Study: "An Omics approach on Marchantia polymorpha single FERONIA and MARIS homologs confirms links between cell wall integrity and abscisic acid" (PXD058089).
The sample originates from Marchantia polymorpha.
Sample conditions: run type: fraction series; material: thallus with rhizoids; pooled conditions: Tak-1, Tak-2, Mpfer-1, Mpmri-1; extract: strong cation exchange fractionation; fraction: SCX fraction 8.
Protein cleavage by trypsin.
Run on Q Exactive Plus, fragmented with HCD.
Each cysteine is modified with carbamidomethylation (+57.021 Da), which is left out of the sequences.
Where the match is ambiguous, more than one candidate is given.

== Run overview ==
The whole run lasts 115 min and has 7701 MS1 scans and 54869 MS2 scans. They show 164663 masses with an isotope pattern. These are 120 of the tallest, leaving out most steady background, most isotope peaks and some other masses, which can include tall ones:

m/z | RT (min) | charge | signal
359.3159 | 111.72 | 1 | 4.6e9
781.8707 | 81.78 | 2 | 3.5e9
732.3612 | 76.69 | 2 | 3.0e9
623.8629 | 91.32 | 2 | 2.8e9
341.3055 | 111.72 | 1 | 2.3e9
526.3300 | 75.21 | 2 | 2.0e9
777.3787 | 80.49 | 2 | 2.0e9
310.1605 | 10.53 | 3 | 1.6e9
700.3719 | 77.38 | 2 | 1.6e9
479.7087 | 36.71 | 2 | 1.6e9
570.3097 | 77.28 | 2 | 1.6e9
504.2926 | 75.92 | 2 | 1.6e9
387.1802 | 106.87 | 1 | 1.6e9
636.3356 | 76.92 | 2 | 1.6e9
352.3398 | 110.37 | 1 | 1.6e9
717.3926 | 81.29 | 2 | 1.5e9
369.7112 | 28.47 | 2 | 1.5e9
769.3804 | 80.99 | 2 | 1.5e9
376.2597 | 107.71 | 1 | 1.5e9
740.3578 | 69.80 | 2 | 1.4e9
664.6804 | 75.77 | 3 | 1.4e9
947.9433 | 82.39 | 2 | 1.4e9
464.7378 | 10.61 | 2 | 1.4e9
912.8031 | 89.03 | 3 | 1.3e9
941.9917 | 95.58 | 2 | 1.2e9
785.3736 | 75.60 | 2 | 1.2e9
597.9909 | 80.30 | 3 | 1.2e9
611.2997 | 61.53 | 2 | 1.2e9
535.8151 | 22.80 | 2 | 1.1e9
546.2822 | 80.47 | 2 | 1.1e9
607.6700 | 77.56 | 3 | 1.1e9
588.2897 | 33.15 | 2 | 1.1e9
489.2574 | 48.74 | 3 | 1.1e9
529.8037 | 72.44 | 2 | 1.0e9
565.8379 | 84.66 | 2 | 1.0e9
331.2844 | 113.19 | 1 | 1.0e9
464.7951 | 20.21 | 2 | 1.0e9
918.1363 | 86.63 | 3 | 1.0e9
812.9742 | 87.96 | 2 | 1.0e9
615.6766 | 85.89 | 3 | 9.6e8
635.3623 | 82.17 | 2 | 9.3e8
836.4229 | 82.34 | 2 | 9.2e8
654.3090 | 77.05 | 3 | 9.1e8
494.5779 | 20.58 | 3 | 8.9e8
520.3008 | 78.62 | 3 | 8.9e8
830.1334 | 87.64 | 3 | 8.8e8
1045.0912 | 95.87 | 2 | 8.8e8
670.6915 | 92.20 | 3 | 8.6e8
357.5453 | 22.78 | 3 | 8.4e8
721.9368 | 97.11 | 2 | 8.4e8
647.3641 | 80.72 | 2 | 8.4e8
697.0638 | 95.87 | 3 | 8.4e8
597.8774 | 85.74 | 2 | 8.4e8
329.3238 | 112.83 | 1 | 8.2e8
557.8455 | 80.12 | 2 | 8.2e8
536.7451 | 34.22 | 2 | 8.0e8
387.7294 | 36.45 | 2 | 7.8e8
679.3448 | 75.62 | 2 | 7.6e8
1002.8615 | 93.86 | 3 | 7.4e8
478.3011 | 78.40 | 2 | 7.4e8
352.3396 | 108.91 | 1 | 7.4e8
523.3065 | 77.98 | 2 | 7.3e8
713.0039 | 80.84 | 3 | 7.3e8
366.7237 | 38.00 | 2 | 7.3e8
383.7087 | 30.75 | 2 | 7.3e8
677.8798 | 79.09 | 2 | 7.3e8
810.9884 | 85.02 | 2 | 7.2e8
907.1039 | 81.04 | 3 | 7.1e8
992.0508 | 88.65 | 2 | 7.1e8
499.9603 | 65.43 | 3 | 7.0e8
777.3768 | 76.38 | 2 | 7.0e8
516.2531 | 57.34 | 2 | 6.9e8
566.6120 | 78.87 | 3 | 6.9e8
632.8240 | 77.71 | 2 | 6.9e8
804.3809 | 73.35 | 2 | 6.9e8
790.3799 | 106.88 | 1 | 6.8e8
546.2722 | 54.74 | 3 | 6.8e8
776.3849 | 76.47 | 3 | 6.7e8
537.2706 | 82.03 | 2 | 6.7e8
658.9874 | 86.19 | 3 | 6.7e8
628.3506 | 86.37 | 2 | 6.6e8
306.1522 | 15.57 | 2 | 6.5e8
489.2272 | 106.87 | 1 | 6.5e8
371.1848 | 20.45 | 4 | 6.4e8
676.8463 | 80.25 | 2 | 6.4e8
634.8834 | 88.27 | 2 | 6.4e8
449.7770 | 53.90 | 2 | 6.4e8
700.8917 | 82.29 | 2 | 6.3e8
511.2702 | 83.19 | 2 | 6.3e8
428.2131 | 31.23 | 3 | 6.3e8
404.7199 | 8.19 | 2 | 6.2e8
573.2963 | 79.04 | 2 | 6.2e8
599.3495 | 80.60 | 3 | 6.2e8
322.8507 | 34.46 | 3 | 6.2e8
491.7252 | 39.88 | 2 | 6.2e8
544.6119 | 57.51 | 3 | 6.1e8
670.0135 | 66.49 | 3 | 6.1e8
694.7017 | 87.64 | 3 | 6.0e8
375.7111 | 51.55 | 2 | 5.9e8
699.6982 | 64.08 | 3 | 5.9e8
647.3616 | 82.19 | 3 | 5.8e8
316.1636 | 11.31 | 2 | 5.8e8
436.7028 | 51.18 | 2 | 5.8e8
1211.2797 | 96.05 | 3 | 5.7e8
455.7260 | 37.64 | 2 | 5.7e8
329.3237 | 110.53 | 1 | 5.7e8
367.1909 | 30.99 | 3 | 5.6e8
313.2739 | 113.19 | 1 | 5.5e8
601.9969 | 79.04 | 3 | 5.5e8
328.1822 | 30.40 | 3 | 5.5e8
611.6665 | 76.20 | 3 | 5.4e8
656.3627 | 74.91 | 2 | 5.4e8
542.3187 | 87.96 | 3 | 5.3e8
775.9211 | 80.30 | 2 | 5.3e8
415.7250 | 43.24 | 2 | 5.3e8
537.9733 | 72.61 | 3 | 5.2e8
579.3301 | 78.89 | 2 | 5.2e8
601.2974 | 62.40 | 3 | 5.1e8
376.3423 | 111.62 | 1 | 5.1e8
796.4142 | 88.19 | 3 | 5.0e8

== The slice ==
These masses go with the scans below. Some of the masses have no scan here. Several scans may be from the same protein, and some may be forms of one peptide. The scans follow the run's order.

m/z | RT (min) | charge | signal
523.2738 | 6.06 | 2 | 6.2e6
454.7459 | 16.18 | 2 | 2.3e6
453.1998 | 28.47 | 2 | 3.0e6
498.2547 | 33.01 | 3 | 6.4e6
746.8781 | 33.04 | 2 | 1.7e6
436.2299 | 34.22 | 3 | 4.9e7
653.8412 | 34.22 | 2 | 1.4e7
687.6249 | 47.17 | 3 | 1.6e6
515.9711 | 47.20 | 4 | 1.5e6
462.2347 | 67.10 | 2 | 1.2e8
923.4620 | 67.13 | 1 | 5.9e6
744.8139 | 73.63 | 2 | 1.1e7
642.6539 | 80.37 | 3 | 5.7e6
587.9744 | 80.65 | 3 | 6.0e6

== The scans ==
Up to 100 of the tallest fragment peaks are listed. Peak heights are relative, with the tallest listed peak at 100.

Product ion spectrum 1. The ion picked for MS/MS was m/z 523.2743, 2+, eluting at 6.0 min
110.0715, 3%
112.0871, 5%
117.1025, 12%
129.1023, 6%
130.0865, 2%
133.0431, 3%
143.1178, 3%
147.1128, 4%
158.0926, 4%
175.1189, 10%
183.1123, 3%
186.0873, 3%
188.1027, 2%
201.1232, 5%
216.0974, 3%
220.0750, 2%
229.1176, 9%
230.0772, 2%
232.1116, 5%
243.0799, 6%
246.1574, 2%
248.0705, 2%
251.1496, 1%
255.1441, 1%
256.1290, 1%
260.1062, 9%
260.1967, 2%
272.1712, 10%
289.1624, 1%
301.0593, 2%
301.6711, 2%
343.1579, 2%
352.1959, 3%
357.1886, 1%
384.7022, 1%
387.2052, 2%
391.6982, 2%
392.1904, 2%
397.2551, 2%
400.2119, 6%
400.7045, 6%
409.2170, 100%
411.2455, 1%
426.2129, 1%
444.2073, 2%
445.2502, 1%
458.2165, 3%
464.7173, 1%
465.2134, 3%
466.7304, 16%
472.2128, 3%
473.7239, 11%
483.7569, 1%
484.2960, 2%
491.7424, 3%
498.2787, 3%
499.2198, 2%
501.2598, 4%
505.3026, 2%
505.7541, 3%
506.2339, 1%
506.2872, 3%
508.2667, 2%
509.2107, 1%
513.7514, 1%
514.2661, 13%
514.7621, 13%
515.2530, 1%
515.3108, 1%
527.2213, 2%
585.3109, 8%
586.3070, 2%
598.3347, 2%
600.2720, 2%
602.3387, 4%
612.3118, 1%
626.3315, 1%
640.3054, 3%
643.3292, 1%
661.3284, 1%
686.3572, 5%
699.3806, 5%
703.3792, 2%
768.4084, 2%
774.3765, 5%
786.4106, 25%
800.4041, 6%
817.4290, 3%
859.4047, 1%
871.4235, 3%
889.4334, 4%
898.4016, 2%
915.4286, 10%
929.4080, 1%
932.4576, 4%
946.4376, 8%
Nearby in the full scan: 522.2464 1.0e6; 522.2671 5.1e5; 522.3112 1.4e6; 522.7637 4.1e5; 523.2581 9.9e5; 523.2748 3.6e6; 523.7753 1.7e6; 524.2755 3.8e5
Proposed sequence: IDNTSSRPR
Estimated confidence: firm, 99%
Fragment assignments: 175.1189 (y1); 272.1712 (y2); 515.3108 (y4); 602.3387 (y5); 301.6711 (y5(2+)); 703.3792 (y6); 352.1959 (y6(2+)); 817.4290 (y7); 409.2170 (y7(2+)); 932.4576 (y8); 466.7304 (y8(2+)); 229.1176 (b2); 343.1579 (b3); 444.2073 (b4); 774.3765 (b7); 871.4235 (b8); 158.0926 (y1-NH3); 255.1441 (y2-NH3); 411.2455 (y3-NH3); 498.2787 (y4-NH3); 585.3109 (y5-NH3); 686.3572 (y6-NH3); 800.4041 (y7-NH3); 400.2119 (y7-H2O(2+)); 400.7045 (y7-NH3(2+)); 915.4286 (y8-NH3); 458.2165 (y8-NH3(2+)); 600.2720 (b6-H2O); 201.1232 (a2); 514.2661 (precursor-H2O(2+)); 514.7621 (precursor-NH3(2+)); 188.1027 (internal-NT-CO); 216.0974 (internal-NT); 230.0772 (internal-DN); 112.0871 (immonium R-NH3)

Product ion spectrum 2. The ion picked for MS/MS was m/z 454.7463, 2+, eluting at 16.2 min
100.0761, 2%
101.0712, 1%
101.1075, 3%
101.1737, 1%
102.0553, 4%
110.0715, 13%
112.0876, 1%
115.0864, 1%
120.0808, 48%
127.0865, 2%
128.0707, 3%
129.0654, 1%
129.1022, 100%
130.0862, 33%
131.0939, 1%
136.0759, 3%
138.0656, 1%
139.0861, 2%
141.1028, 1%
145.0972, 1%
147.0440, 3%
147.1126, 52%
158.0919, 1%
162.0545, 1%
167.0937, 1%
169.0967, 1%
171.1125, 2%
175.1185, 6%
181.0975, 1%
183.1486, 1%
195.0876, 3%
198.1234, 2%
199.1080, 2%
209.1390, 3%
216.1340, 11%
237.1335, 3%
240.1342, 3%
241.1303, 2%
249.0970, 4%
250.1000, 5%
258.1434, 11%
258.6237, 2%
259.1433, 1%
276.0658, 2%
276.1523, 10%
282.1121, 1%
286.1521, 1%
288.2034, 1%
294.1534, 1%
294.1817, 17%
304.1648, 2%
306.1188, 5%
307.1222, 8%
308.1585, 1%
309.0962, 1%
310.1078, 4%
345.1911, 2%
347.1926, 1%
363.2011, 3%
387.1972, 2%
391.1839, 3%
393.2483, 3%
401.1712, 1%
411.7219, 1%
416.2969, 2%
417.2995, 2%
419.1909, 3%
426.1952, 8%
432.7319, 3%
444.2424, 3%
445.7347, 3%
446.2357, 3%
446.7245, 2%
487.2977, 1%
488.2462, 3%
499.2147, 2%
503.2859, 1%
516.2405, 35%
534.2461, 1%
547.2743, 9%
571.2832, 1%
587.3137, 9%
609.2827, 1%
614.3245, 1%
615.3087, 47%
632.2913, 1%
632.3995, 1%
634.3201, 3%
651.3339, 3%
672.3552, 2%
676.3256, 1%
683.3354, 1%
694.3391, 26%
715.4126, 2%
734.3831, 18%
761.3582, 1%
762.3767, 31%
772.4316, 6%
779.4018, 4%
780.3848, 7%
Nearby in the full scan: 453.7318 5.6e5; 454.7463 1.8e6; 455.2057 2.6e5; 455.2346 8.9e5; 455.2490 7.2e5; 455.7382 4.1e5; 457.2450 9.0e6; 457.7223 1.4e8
Proposed sequence: TREEVFK
Estimated confidence: good, 95%
Fragment assignments: 147.1126 (y1); 294.1817 (y2); 393.2483 (y3); 651.3339 (y5); 387.1972 (b3); 516.2405 (b4); 258.6237 (b4(2+)); 615.3087 (b5); 308.1585 (b5(2+)); 762.3767 (b6); 129.1022 (y1-H2O); 130.0862 (y1-NH3); 241.1303 (b2-NH3); 499.2147 (b4-NH3); 488.2462 (a4); 587.3137 (a5); 734.3831 (a6); 445.7347 (precursor-H2O(2+)); 446.2357 (precursor-NH3(2+)); 286.1521 (internal-RE); 101.1075 (immonium K); 102.0553 (immonium E); 112.0876 (immonium R-NH3); 120.0808 (immonium F)

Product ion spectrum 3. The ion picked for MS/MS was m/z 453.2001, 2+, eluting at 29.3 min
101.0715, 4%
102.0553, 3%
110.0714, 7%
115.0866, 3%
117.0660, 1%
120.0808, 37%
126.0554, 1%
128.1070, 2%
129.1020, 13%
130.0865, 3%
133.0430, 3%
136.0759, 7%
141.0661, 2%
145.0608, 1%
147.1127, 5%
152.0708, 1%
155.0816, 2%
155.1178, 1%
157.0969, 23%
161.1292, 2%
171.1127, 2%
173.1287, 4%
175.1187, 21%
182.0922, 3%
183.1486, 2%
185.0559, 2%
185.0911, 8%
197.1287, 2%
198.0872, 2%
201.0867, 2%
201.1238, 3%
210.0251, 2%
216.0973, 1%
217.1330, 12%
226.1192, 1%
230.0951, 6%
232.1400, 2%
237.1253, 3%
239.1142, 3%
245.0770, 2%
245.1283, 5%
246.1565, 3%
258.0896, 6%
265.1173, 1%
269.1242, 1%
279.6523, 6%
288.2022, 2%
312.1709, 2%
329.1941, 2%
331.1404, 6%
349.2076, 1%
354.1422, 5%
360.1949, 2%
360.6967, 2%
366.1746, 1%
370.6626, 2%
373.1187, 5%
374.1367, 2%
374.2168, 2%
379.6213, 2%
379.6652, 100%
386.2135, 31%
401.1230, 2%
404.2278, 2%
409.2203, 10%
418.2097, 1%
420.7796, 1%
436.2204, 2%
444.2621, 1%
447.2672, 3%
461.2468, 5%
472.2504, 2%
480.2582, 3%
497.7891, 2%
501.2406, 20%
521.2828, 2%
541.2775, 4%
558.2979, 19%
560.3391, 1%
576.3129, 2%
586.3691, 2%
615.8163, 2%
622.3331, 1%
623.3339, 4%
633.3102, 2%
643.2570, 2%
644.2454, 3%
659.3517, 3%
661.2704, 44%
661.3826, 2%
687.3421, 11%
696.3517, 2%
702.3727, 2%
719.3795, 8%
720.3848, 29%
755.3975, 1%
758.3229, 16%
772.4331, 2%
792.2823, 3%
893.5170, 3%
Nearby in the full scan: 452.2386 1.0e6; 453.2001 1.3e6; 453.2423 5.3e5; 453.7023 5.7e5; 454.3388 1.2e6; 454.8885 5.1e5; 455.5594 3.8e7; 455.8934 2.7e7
Proposed sequence: FPCDGPGR
Estimated confidence: firm, 99%
Fragment assignments: 175.1187 (y1); 232.1400 (y2); 329.1941 (y3); 386.2135 (y4); 501.2406 (y5); 661.2704 (y6); 331.1404 (y6(2+)); 758.3229 (y7); 379.6652 (y7(2+)); 245.1283 (b2); 643.2570 (y6-H2O); 644.2454 (y6-NH3); 370.6626 (y7-H2O(2+)); 217.1330 (a2); 155.0816 (internal-GP); 230.0951 (internal-PC-CO); 258.0896 (internal-PC); 373.1187 (internal-PCD); 120.0808 (immonium F); 133.0430 (immonium C(cam))

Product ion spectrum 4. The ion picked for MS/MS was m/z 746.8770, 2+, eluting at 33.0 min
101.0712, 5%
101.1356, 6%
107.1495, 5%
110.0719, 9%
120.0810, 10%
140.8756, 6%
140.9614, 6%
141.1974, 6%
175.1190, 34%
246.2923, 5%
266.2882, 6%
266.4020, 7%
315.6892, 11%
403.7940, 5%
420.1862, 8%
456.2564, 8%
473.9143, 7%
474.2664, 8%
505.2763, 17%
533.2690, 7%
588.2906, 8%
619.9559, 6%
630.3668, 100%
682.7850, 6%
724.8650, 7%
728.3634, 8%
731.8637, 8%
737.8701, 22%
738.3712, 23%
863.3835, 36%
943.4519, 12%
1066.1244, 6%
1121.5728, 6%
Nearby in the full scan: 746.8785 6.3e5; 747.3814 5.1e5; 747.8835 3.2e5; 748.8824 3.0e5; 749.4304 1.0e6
Proposed sequence: FSQGLSQDPTTRR
Estimated confidence: good, 90%
Fragment assignments: 175.1190 (y1); 630.3668 (y5); 420.1862 (b4); 533.2690 (b5); 863.3835 (b8); 728.3634 (y6-NH3); 943.4519 (y8-NH3); 505.2763 (a5); 737.8701 (precursor-H2O(2+)); 738.3712 (precursor-NH3(2+)); 456.2564 (internal-PTTR); 101.0712 (immonium Q); 120.0810 (immonium F)

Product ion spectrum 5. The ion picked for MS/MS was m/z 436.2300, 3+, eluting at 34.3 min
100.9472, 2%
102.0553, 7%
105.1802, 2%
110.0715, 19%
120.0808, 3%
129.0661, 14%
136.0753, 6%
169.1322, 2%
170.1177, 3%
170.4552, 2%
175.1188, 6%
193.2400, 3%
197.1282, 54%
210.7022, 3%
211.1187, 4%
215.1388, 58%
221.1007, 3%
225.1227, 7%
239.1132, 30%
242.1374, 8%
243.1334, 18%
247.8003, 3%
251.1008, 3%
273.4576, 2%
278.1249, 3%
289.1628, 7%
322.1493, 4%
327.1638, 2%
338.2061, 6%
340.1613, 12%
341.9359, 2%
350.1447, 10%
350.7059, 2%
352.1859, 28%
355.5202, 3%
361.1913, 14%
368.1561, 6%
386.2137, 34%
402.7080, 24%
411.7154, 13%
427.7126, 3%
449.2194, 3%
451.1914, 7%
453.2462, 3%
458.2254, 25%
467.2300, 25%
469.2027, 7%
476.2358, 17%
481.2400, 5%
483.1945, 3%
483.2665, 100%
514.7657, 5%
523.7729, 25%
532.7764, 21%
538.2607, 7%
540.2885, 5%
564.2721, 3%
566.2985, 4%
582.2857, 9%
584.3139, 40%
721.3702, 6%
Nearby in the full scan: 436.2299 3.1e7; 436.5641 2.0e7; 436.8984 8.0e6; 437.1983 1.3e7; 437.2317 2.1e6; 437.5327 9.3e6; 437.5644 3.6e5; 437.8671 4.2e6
Proposed sequence: EILETHTPPGGR
Estimated confidence: firm, 99%
Fragment assignments: 175.1188 (y1); 289.1628 (y3); 386.2137 (y4); 483.2665 (y5); 242.1374 (y5(2+)); 584.3139 (y6); 721.3702 (y7); 361.1913 (y7(2+)); 411.7154 (y8(2+)); 476.2358 (y9(2+)); 532.7764 (y10(2+)); 355.5202 (y10(3+)); 243.1334 (b2); 566.2985 (y6-H2O); 352.1859 (y7-H2O(2+)); 402.7080 (y8-H2O(2+)); 467.2300 (y9-H2O(2+)); 523.7729 (y10-H2O(2+)); 225.1227 (b2-H2O); 338.2061 (b3-H2O); 102.0553 (a1); 215.1388 (a2); 211.1187 (internal-TH-CO); 221.1007 (internal-TH-H2O); 239.1132 (internal-TH); 322.1493 (internal-THT-H2O); 340.1613 (internal-THT); 350.1447 (internal-ETH-H2O); 368.1561 (internal-ETH); 469.2027 (internal-ETHT); 481.2400 (internal-LETH); 110.0715 (immonium H)

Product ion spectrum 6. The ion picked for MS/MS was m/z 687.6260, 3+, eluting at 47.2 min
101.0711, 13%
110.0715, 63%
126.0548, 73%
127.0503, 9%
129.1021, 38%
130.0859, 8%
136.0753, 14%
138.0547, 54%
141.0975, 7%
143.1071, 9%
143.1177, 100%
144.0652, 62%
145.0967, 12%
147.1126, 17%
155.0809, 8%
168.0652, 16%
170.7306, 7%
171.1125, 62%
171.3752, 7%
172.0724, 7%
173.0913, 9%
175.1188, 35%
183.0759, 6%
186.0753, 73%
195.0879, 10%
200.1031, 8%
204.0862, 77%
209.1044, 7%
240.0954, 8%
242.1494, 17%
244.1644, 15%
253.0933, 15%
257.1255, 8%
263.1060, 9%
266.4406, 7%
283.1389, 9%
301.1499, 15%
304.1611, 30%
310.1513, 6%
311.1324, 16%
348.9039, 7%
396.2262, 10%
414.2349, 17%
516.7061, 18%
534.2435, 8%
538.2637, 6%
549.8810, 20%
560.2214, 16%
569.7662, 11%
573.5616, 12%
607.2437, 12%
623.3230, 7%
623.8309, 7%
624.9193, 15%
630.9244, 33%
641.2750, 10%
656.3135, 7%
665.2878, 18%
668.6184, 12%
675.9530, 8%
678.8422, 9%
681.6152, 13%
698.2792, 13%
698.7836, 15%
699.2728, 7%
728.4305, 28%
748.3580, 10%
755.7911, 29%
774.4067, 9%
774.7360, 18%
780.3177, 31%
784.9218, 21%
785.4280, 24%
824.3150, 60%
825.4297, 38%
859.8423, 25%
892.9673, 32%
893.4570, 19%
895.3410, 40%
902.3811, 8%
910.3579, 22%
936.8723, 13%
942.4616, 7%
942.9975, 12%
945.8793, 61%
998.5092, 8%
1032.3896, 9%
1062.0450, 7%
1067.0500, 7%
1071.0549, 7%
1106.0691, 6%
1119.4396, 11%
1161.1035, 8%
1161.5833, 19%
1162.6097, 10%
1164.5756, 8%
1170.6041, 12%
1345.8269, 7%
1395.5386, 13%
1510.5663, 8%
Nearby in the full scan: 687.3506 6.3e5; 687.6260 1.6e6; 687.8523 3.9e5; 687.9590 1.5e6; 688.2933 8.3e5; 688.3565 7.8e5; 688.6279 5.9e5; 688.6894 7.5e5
Proposed sequence: GIATAHDFESHDDMTEER
Estimated confidence: firm, 99%
Fragment assignments: 175.1188 (y1); 304.1611 (y2); 534.2435 (y4); 665.2878 (y5); 780.3177 (y6); 895.3410 (y7); 1032.3896 (y8); 516.7061 (y8(2+)); 1119.4396 (y9); 560.2214 (y9(2+)); 1395.5386 (y11); 698.2792 (y11(2+)); 1510.5663 (y12); 755.7911 (y12(2+)); 824.3150 (y13(2+)); 859.8423 (y14(2+)); 910.3579 (y15(2+)); 607.2437 (y15(3+)); 945.8793 (y16(2+)); 630.9244 (y16(3+)); 668.6184 (y17(3+)); 171.1125 (b2); 242.1494 (b3); 414.2349 (b5); 641.2750 (b12(2+)); 698.7836 (b13(2+)); 936.8723 (y16-H2O(2+)); 396.2262 (b5-H2O); 143.1177 (a2); 681.6152 (precursor-H2O(3+)); 310.1513 (internal-TAH); 110.0715 (immonium H)

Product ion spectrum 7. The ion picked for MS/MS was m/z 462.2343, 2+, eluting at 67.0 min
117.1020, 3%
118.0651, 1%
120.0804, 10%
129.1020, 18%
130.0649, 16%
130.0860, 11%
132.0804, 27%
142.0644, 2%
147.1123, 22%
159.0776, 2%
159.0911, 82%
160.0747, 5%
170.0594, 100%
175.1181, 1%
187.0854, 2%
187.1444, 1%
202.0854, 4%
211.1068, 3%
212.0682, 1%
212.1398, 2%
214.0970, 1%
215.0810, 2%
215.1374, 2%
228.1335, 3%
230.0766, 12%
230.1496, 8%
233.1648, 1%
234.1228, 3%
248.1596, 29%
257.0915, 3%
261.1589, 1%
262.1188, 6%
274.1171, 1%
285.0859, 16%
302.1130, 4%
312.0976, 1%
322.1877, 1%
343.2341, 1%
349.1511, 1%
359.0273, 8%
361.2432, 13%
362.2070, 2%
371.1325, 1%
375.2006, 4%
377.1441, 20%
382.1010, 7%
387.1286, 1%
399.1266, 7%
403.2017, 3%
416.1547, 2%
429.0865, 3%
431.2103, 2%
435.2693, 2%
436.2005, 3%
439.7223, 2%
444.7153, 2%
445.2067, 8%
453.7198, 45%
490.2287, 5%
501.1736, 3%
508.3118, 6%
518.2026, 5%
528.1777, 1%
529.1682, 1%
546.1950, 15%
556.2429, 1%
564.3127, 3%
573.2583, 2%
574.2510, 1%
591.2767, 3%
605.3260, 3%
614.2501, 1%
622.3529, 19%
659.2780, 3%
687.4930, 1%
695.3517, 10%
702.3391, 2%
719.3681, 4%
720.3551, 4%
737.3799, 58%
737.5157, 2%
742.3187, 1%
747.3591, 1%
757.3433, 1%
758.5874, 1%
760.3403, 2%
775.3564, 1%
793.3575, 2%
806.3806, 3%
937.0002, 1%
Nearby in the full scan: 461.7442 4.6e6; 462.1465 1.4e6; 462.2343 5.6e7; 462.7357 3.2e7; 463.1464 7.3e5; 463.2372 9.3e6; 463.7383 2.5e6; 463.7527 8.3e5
Proposed sequence: WDNFLTK
Estimated confidence: firm, 99%
Fragment assignments: 147.1123 (y1); 248.1596 (y2); 361.2432 (y3); 508.3118 (y4); 622.3529 (y5); 737.3799 (y6); 302.1130 (b2); 416.1547 (b3); 129.1020 (y1-H2O); 130.0860 (y1-NH3); 230.1496 (y2-H2O); 343.2341 (y3-H2O); 605.3260 (y5-NH3); 719.3681 (y6-H2O); 720.3551 (y6-NH3); 399.1266 (b3-NH3); 546.1950 (b4-NH3); 659.2780 (b5-NH3); 274.1171 (a2); 453.7198 (precursor-NH3(2+)); 187.1444 (internal-LT-CO); 215.1374 (internal-LT); 230.0766 (internal-DN); 233.1648 (internal-FL-CO); 234.1228 (internal-NF-CO); 261.1589 (internal-FL); 262.1188 (internal-NF); 362.2070 (internal-FLT); 375.2006 (internal-NFL); 377.1441 (internal-DNF); 490.2287 (internal-DNFL); 120.0804 (immonium F); 159.0911 (immonium W)

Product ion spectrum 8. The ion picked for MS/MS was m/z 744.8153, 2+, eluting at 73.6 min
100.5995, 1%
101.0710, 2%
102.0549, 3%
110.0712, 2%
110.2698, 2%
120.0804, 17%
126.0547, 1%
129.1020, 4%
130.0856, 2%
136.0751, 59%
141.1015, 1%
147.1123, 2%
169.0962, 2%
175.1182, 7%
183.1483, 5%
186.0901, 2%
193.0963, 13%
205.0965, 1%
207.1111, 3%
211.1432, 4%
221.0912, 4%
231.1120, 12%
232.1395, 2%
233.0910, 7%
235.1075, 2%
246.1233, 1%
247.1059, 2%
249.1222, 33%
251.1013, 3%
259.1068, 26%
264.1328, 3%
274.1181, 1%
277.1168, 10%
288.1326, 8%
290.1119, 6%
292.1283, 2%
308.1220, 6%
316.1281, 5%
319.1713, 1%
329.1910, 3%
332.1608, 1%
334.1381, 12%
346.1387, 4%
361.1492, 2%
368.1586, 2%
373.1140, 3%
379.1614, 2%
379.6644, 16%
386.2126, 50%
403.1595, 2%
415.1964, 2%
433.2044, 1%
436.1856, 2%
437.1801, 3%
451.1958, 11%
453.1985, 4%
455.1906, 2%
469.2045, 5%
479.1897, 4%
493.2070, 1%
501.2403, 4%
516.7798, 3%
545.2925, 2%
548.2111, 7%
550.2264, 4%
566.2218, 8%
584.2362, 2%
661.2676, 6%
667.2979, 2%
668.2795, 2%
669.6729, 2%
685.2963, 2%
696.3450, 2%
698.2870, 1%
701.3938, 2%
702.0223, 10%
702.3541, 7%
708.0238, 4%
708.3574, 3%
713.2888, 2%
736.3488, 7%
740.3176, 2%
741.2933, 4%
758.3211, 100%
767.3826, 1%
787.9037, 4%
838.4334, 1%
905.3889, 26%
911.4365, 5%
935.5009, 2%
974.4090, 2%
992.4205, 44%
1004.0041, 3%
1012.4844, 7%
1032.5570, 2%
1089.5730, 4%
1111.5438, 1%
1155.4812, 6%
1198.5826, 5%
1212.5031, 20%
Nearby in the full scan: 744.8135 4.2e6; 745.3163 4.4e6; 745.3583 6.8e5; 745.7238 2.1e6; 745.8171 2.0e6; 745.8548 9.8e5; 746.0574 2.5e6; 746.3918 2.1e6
Compared with scan 3, this peptide measures about 583.23 Da heavier. Recurring here: scan 3's y1, y2, y3, y4, y5, y6, y7 and y7(2+).
Proposed sequence: EFGYSFPCDGPGR
Estimated confidence: firm, 99%
Fragment assignments: 175.1182 (y1); 232.1395 (y2); 329.1910 (y3); 386.2126 (y4); 501.2403 (y5); 661.2676 (y6); 758.3211 (y7); 379.6644 (y7(2+)); 905.3889 (y8); 453.1985 (y8(2+)); 992.4205 (y9); 1155.4812 (y10); 1212.5031 (y11); 277.1168 (b2); 334.1381 (b3); 584.2362 (b5); 740.3176 (y7-H2O); 741.2933 (y7-NH3); 974.4090 (y9-H2O); 259.1068 (b2-H2O); 316.1281 (b3-H2O); 479.1897 (b4-H2O); 566.2218 (b5-H2O); 713.2888 (b6-H2O); 102.0549 (a1); 249.1222 (a2); 193.0963 (internal-GY-CO); 205.0965 (internal-FG); 207.1111 (internal-SF-CO); 221.0912 (internal-GY); 233.0910 (internal-YS-H2O); 235.1075 (internal-SF); 251.1013 (internal-YS); 290.1119 (internal-GYS-H2O); 308.1220 (internal-GYS); 332.1608 (internal-SFP); 368.1586 (internal-FGY); 373.1140 (internal-PCD); 455.1906 (internal-FGYS); 120.0804 (immonium F); 136.0751 (immonium Y)

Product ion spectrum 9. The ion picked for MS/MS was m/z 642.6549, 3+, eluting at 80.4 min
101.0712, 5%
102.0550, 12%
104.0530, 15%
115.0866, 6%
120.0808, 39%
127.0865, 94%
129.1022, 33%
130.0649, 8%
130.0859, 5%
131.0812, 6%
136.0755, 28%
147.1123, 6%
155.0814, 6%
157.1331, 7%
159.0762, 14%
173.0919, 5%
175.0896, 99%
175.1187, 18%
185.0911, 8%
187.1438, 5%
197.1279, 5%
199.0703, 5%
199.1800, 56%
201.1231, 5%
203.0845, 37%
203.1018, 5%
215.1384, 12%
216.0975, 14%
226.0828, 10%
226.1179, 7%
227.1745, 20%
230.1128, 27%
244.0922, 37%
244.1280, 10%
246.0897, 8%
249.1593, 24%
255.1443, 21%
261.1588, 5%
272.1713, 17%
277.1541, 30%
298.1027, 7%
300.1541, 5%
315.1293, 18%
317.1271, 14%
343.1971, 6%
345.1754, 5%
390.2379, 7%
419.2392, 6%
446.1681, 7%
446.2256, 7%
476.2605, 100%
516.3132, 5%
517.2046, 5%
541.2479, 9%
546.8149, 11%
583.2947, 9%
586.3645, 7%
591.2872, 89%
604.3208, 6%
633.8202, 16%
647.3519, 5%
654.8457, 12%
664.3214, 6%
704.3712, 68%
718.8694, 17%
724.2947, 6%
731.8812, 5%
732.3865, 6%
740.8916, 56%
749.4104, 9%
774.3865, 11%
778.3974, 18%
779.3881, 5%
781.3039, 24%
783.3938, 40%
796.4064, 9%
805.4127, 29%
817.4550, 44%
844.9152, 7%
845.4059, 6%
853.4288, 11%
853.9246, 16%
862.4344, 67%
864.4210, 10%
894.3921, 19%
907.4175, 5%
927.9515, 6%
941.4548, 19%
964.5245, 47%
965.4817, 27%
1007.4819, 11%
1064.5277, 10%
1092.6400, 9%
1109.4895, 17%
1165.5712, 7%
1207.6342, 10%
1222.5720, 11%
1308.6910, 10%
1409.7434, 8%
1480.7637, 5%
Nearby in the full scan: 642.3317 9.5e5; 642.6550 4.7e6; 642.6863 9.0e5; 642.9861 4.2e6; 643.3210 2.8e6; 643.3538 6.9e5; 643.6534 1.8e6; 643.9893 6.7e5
Proposed sequence: AMNEATTDKFLIDGFPR
Estimated confidence: firm, 99%
Fragment assignments: 175.1187 (y1); 272.1713 (y2); 419.2392 (y3); 476.2605 (y4); 591.2872 (y5); 704.3712 (y6); 817.4550 (y7); 964.5245 (y8); 546.8149 (y9(2+)); 1207.6342 (y10); 604.3208 (y10(2+)); 1308.6910 (y11); 654.8457 (y11(2+)); 1409.7434 (y12); 1480.7637 (y13); 740.8916 (y13(2+)); 805.4127 (y14(2+)); 862.4344 (y15(2+)); 927.9515 (y16(2+)); 203.0845 (b2); 317.1271 (b3); 446.1681 (b4); 517.2046 (b5); 1109.4895 (b10); 1222.5720 (b11); 255.1443 (y2-NH3); 731.8812 (y13-H2O(2+)); 796.4064 (y14-H2O(2+)); 853.4288 (y15-H2O(2+)); 853.9246 (y15-NH3(2+)); 175.0896 (a2); 155.0814 (internal-AT-H2O); 173.0919 (internal-AT); 185.0911 (internal-TT-H2O); 199.1800 (internal-LI-CO); 203.1018 (internal-TT); 216.0975 (internal-NE-CO); 226.0828 (internal-NE-H2O); 227.1745 (internal-LI); 244.0922 (internal-NE); 244.1280 (internal-DK); 246.0897 (internal-MN); 261.1588 (internal-FL); 315.1293 (internal-NEA); 345.1754 (internal-TDK); 446.2256 (internal-TTDK); 102.0550 (immonium E); 104.0530 (immonium M); 120.0808 (immonium F); 732.3865 (y13-H2O(2+)+i)

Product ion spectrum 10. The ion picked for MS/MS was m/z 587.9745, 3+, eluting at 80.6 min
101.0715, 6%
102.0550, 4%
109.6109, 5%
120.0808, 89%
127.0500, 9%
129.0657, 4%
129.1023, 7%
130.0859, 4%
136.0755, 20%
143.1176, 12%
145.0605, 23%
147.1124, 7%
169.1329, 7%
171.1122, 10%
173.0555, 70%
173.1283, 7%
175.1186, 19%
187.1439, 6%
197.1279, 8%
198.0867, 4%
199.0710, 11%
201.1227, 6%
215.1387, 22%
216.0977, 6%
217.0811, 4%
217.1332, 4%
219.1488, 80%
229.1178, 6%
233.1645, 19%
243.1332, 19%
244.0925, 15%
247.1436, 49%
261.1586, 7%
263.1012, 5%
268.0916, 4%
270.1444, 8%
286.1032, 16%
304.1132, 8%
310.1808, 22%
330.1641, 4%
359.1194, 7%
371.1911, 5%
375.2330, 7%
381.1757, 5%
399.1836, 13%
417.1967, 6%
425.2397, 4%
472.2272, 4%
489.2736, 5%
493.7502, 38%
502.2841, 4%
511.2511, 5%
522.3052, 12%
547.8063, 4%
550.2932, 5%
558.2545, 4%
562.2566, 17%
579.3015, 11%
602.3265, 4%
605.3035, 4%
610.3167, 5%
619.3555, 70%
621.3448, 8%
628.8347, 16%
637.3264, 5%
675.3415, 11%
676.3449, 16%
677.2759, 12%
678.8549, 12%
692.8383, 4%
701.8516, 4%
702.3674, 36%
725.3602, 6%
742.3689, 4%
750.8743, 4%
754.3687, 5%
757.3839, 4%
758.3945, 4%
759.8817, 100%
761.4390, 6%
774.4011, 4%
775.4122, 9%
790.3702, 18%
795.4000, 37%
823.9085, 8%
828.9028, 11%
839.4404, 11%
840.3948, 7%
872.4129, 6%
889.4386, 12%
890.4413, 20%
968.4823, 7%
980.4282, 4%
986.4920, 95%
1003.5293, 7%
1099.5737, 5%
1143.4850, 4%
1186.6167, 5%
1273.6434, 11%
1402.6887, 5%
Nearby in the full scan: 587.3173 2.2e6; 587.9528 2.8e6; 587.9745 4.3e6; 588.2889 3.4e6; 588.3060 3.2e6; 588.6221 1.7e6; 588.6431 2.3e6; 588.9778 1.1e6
Proposed sequence: VFIESSLPVIDHYDK
Estimated confidence: firm, 99%
Fragment assignments: 147.1124 (y1); 562.2566 (y4); 677.2759 (y5); 790.3702 (y6); 889.4386 (y7); 986.4920 (y8); 493.7502 (y8(2+)); 1099.5737 (y9); 550.2932 (y9(2+)); 1186.6167 (y10); 1273.6434 (y11); 637.3264 (y11(2+)); 1402.6887 (y12); 701.8516 (y12(2+)); 758.3945 (y13(2+)); 247.1436 (b2); 489.2736 (b4); 129.1023 (y1-H2O); 130.0859 (y1-NH3); 872.4129 (y7-NH3); 968.4823 (y8-H2O); 692.8383 (y12-H2O(2+)); 219.1488 (a2); 286.1032 (internal-ESS-H2O); 304.1132 (internal-ESS); 330.1641 (internal-IES); 417.1967 (internal-IESS); 425.2397 (internal-PVID); 725.3602 (internal-PVIDHY); 102.0550 (immonium E); 120.0808 (immonium F); 136.0755 (immonium Y)

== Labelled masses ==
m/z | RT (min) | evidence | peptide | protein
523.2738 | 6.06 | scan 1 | IDNTSSRPR | UMP-CMP kinase (A0A176WNJ5)
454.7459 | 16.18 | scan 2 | TREEVFK | UMP-CMP kinase (A0A176WNJ5)
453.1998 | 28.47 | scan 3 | FPCDGPGR | psaB (or a close relative)
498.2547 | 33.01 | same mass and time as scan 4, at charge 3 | FSQGLSQDPTTRR | psaB
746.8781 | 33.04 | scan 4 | FSQGLSQDPTTRR | psaB
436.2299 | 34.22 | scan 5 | EILETHTPPGGR | psaB
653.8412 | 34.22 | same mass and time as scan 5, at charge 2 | EILETHTPPGGR | psaB
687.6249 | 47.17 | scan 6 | GIATAHDFESHDDMTEER | psaB
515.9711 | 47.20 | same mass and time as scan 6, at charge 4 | GIATAHDFESHDDMTEER | psaB
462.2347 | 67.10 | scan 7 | WDNFLTK | psaB
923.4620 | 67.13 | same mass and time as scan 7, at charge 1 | WDNFLTK | psaB
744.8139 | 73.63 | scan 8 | EFGYSFPCDGPGR | psaB
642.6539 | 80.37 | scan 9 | AMNEATTDKFLIDGFPR | UMP-CMP kinase (A0A176WNJ5)
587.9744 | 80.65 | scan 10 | VFIESSLPVIDHYDK | UMP-CMP kinase (A0A176WNJ5)

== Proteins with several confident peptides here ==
- Scans 1, 2, 9 and 10: 4 peptides of UMP-CMP kinase (AXG93_1193s1130, A0A176WNJ5). These scans cover residues 101-109, 179-195, 249-263 and 275-281 of its 314 residues.
- Scans 3, 4, 5, 6, 7 and 8: 6 peptides of Photosystem I P700 chlorophyll a apoprotein A2 (psaB, P06408). These scans cover residues 8-20, 24-41, 209-215, 303-314 and 552-564 of its 734 residues. 1 of the peptides could also come from a close relative.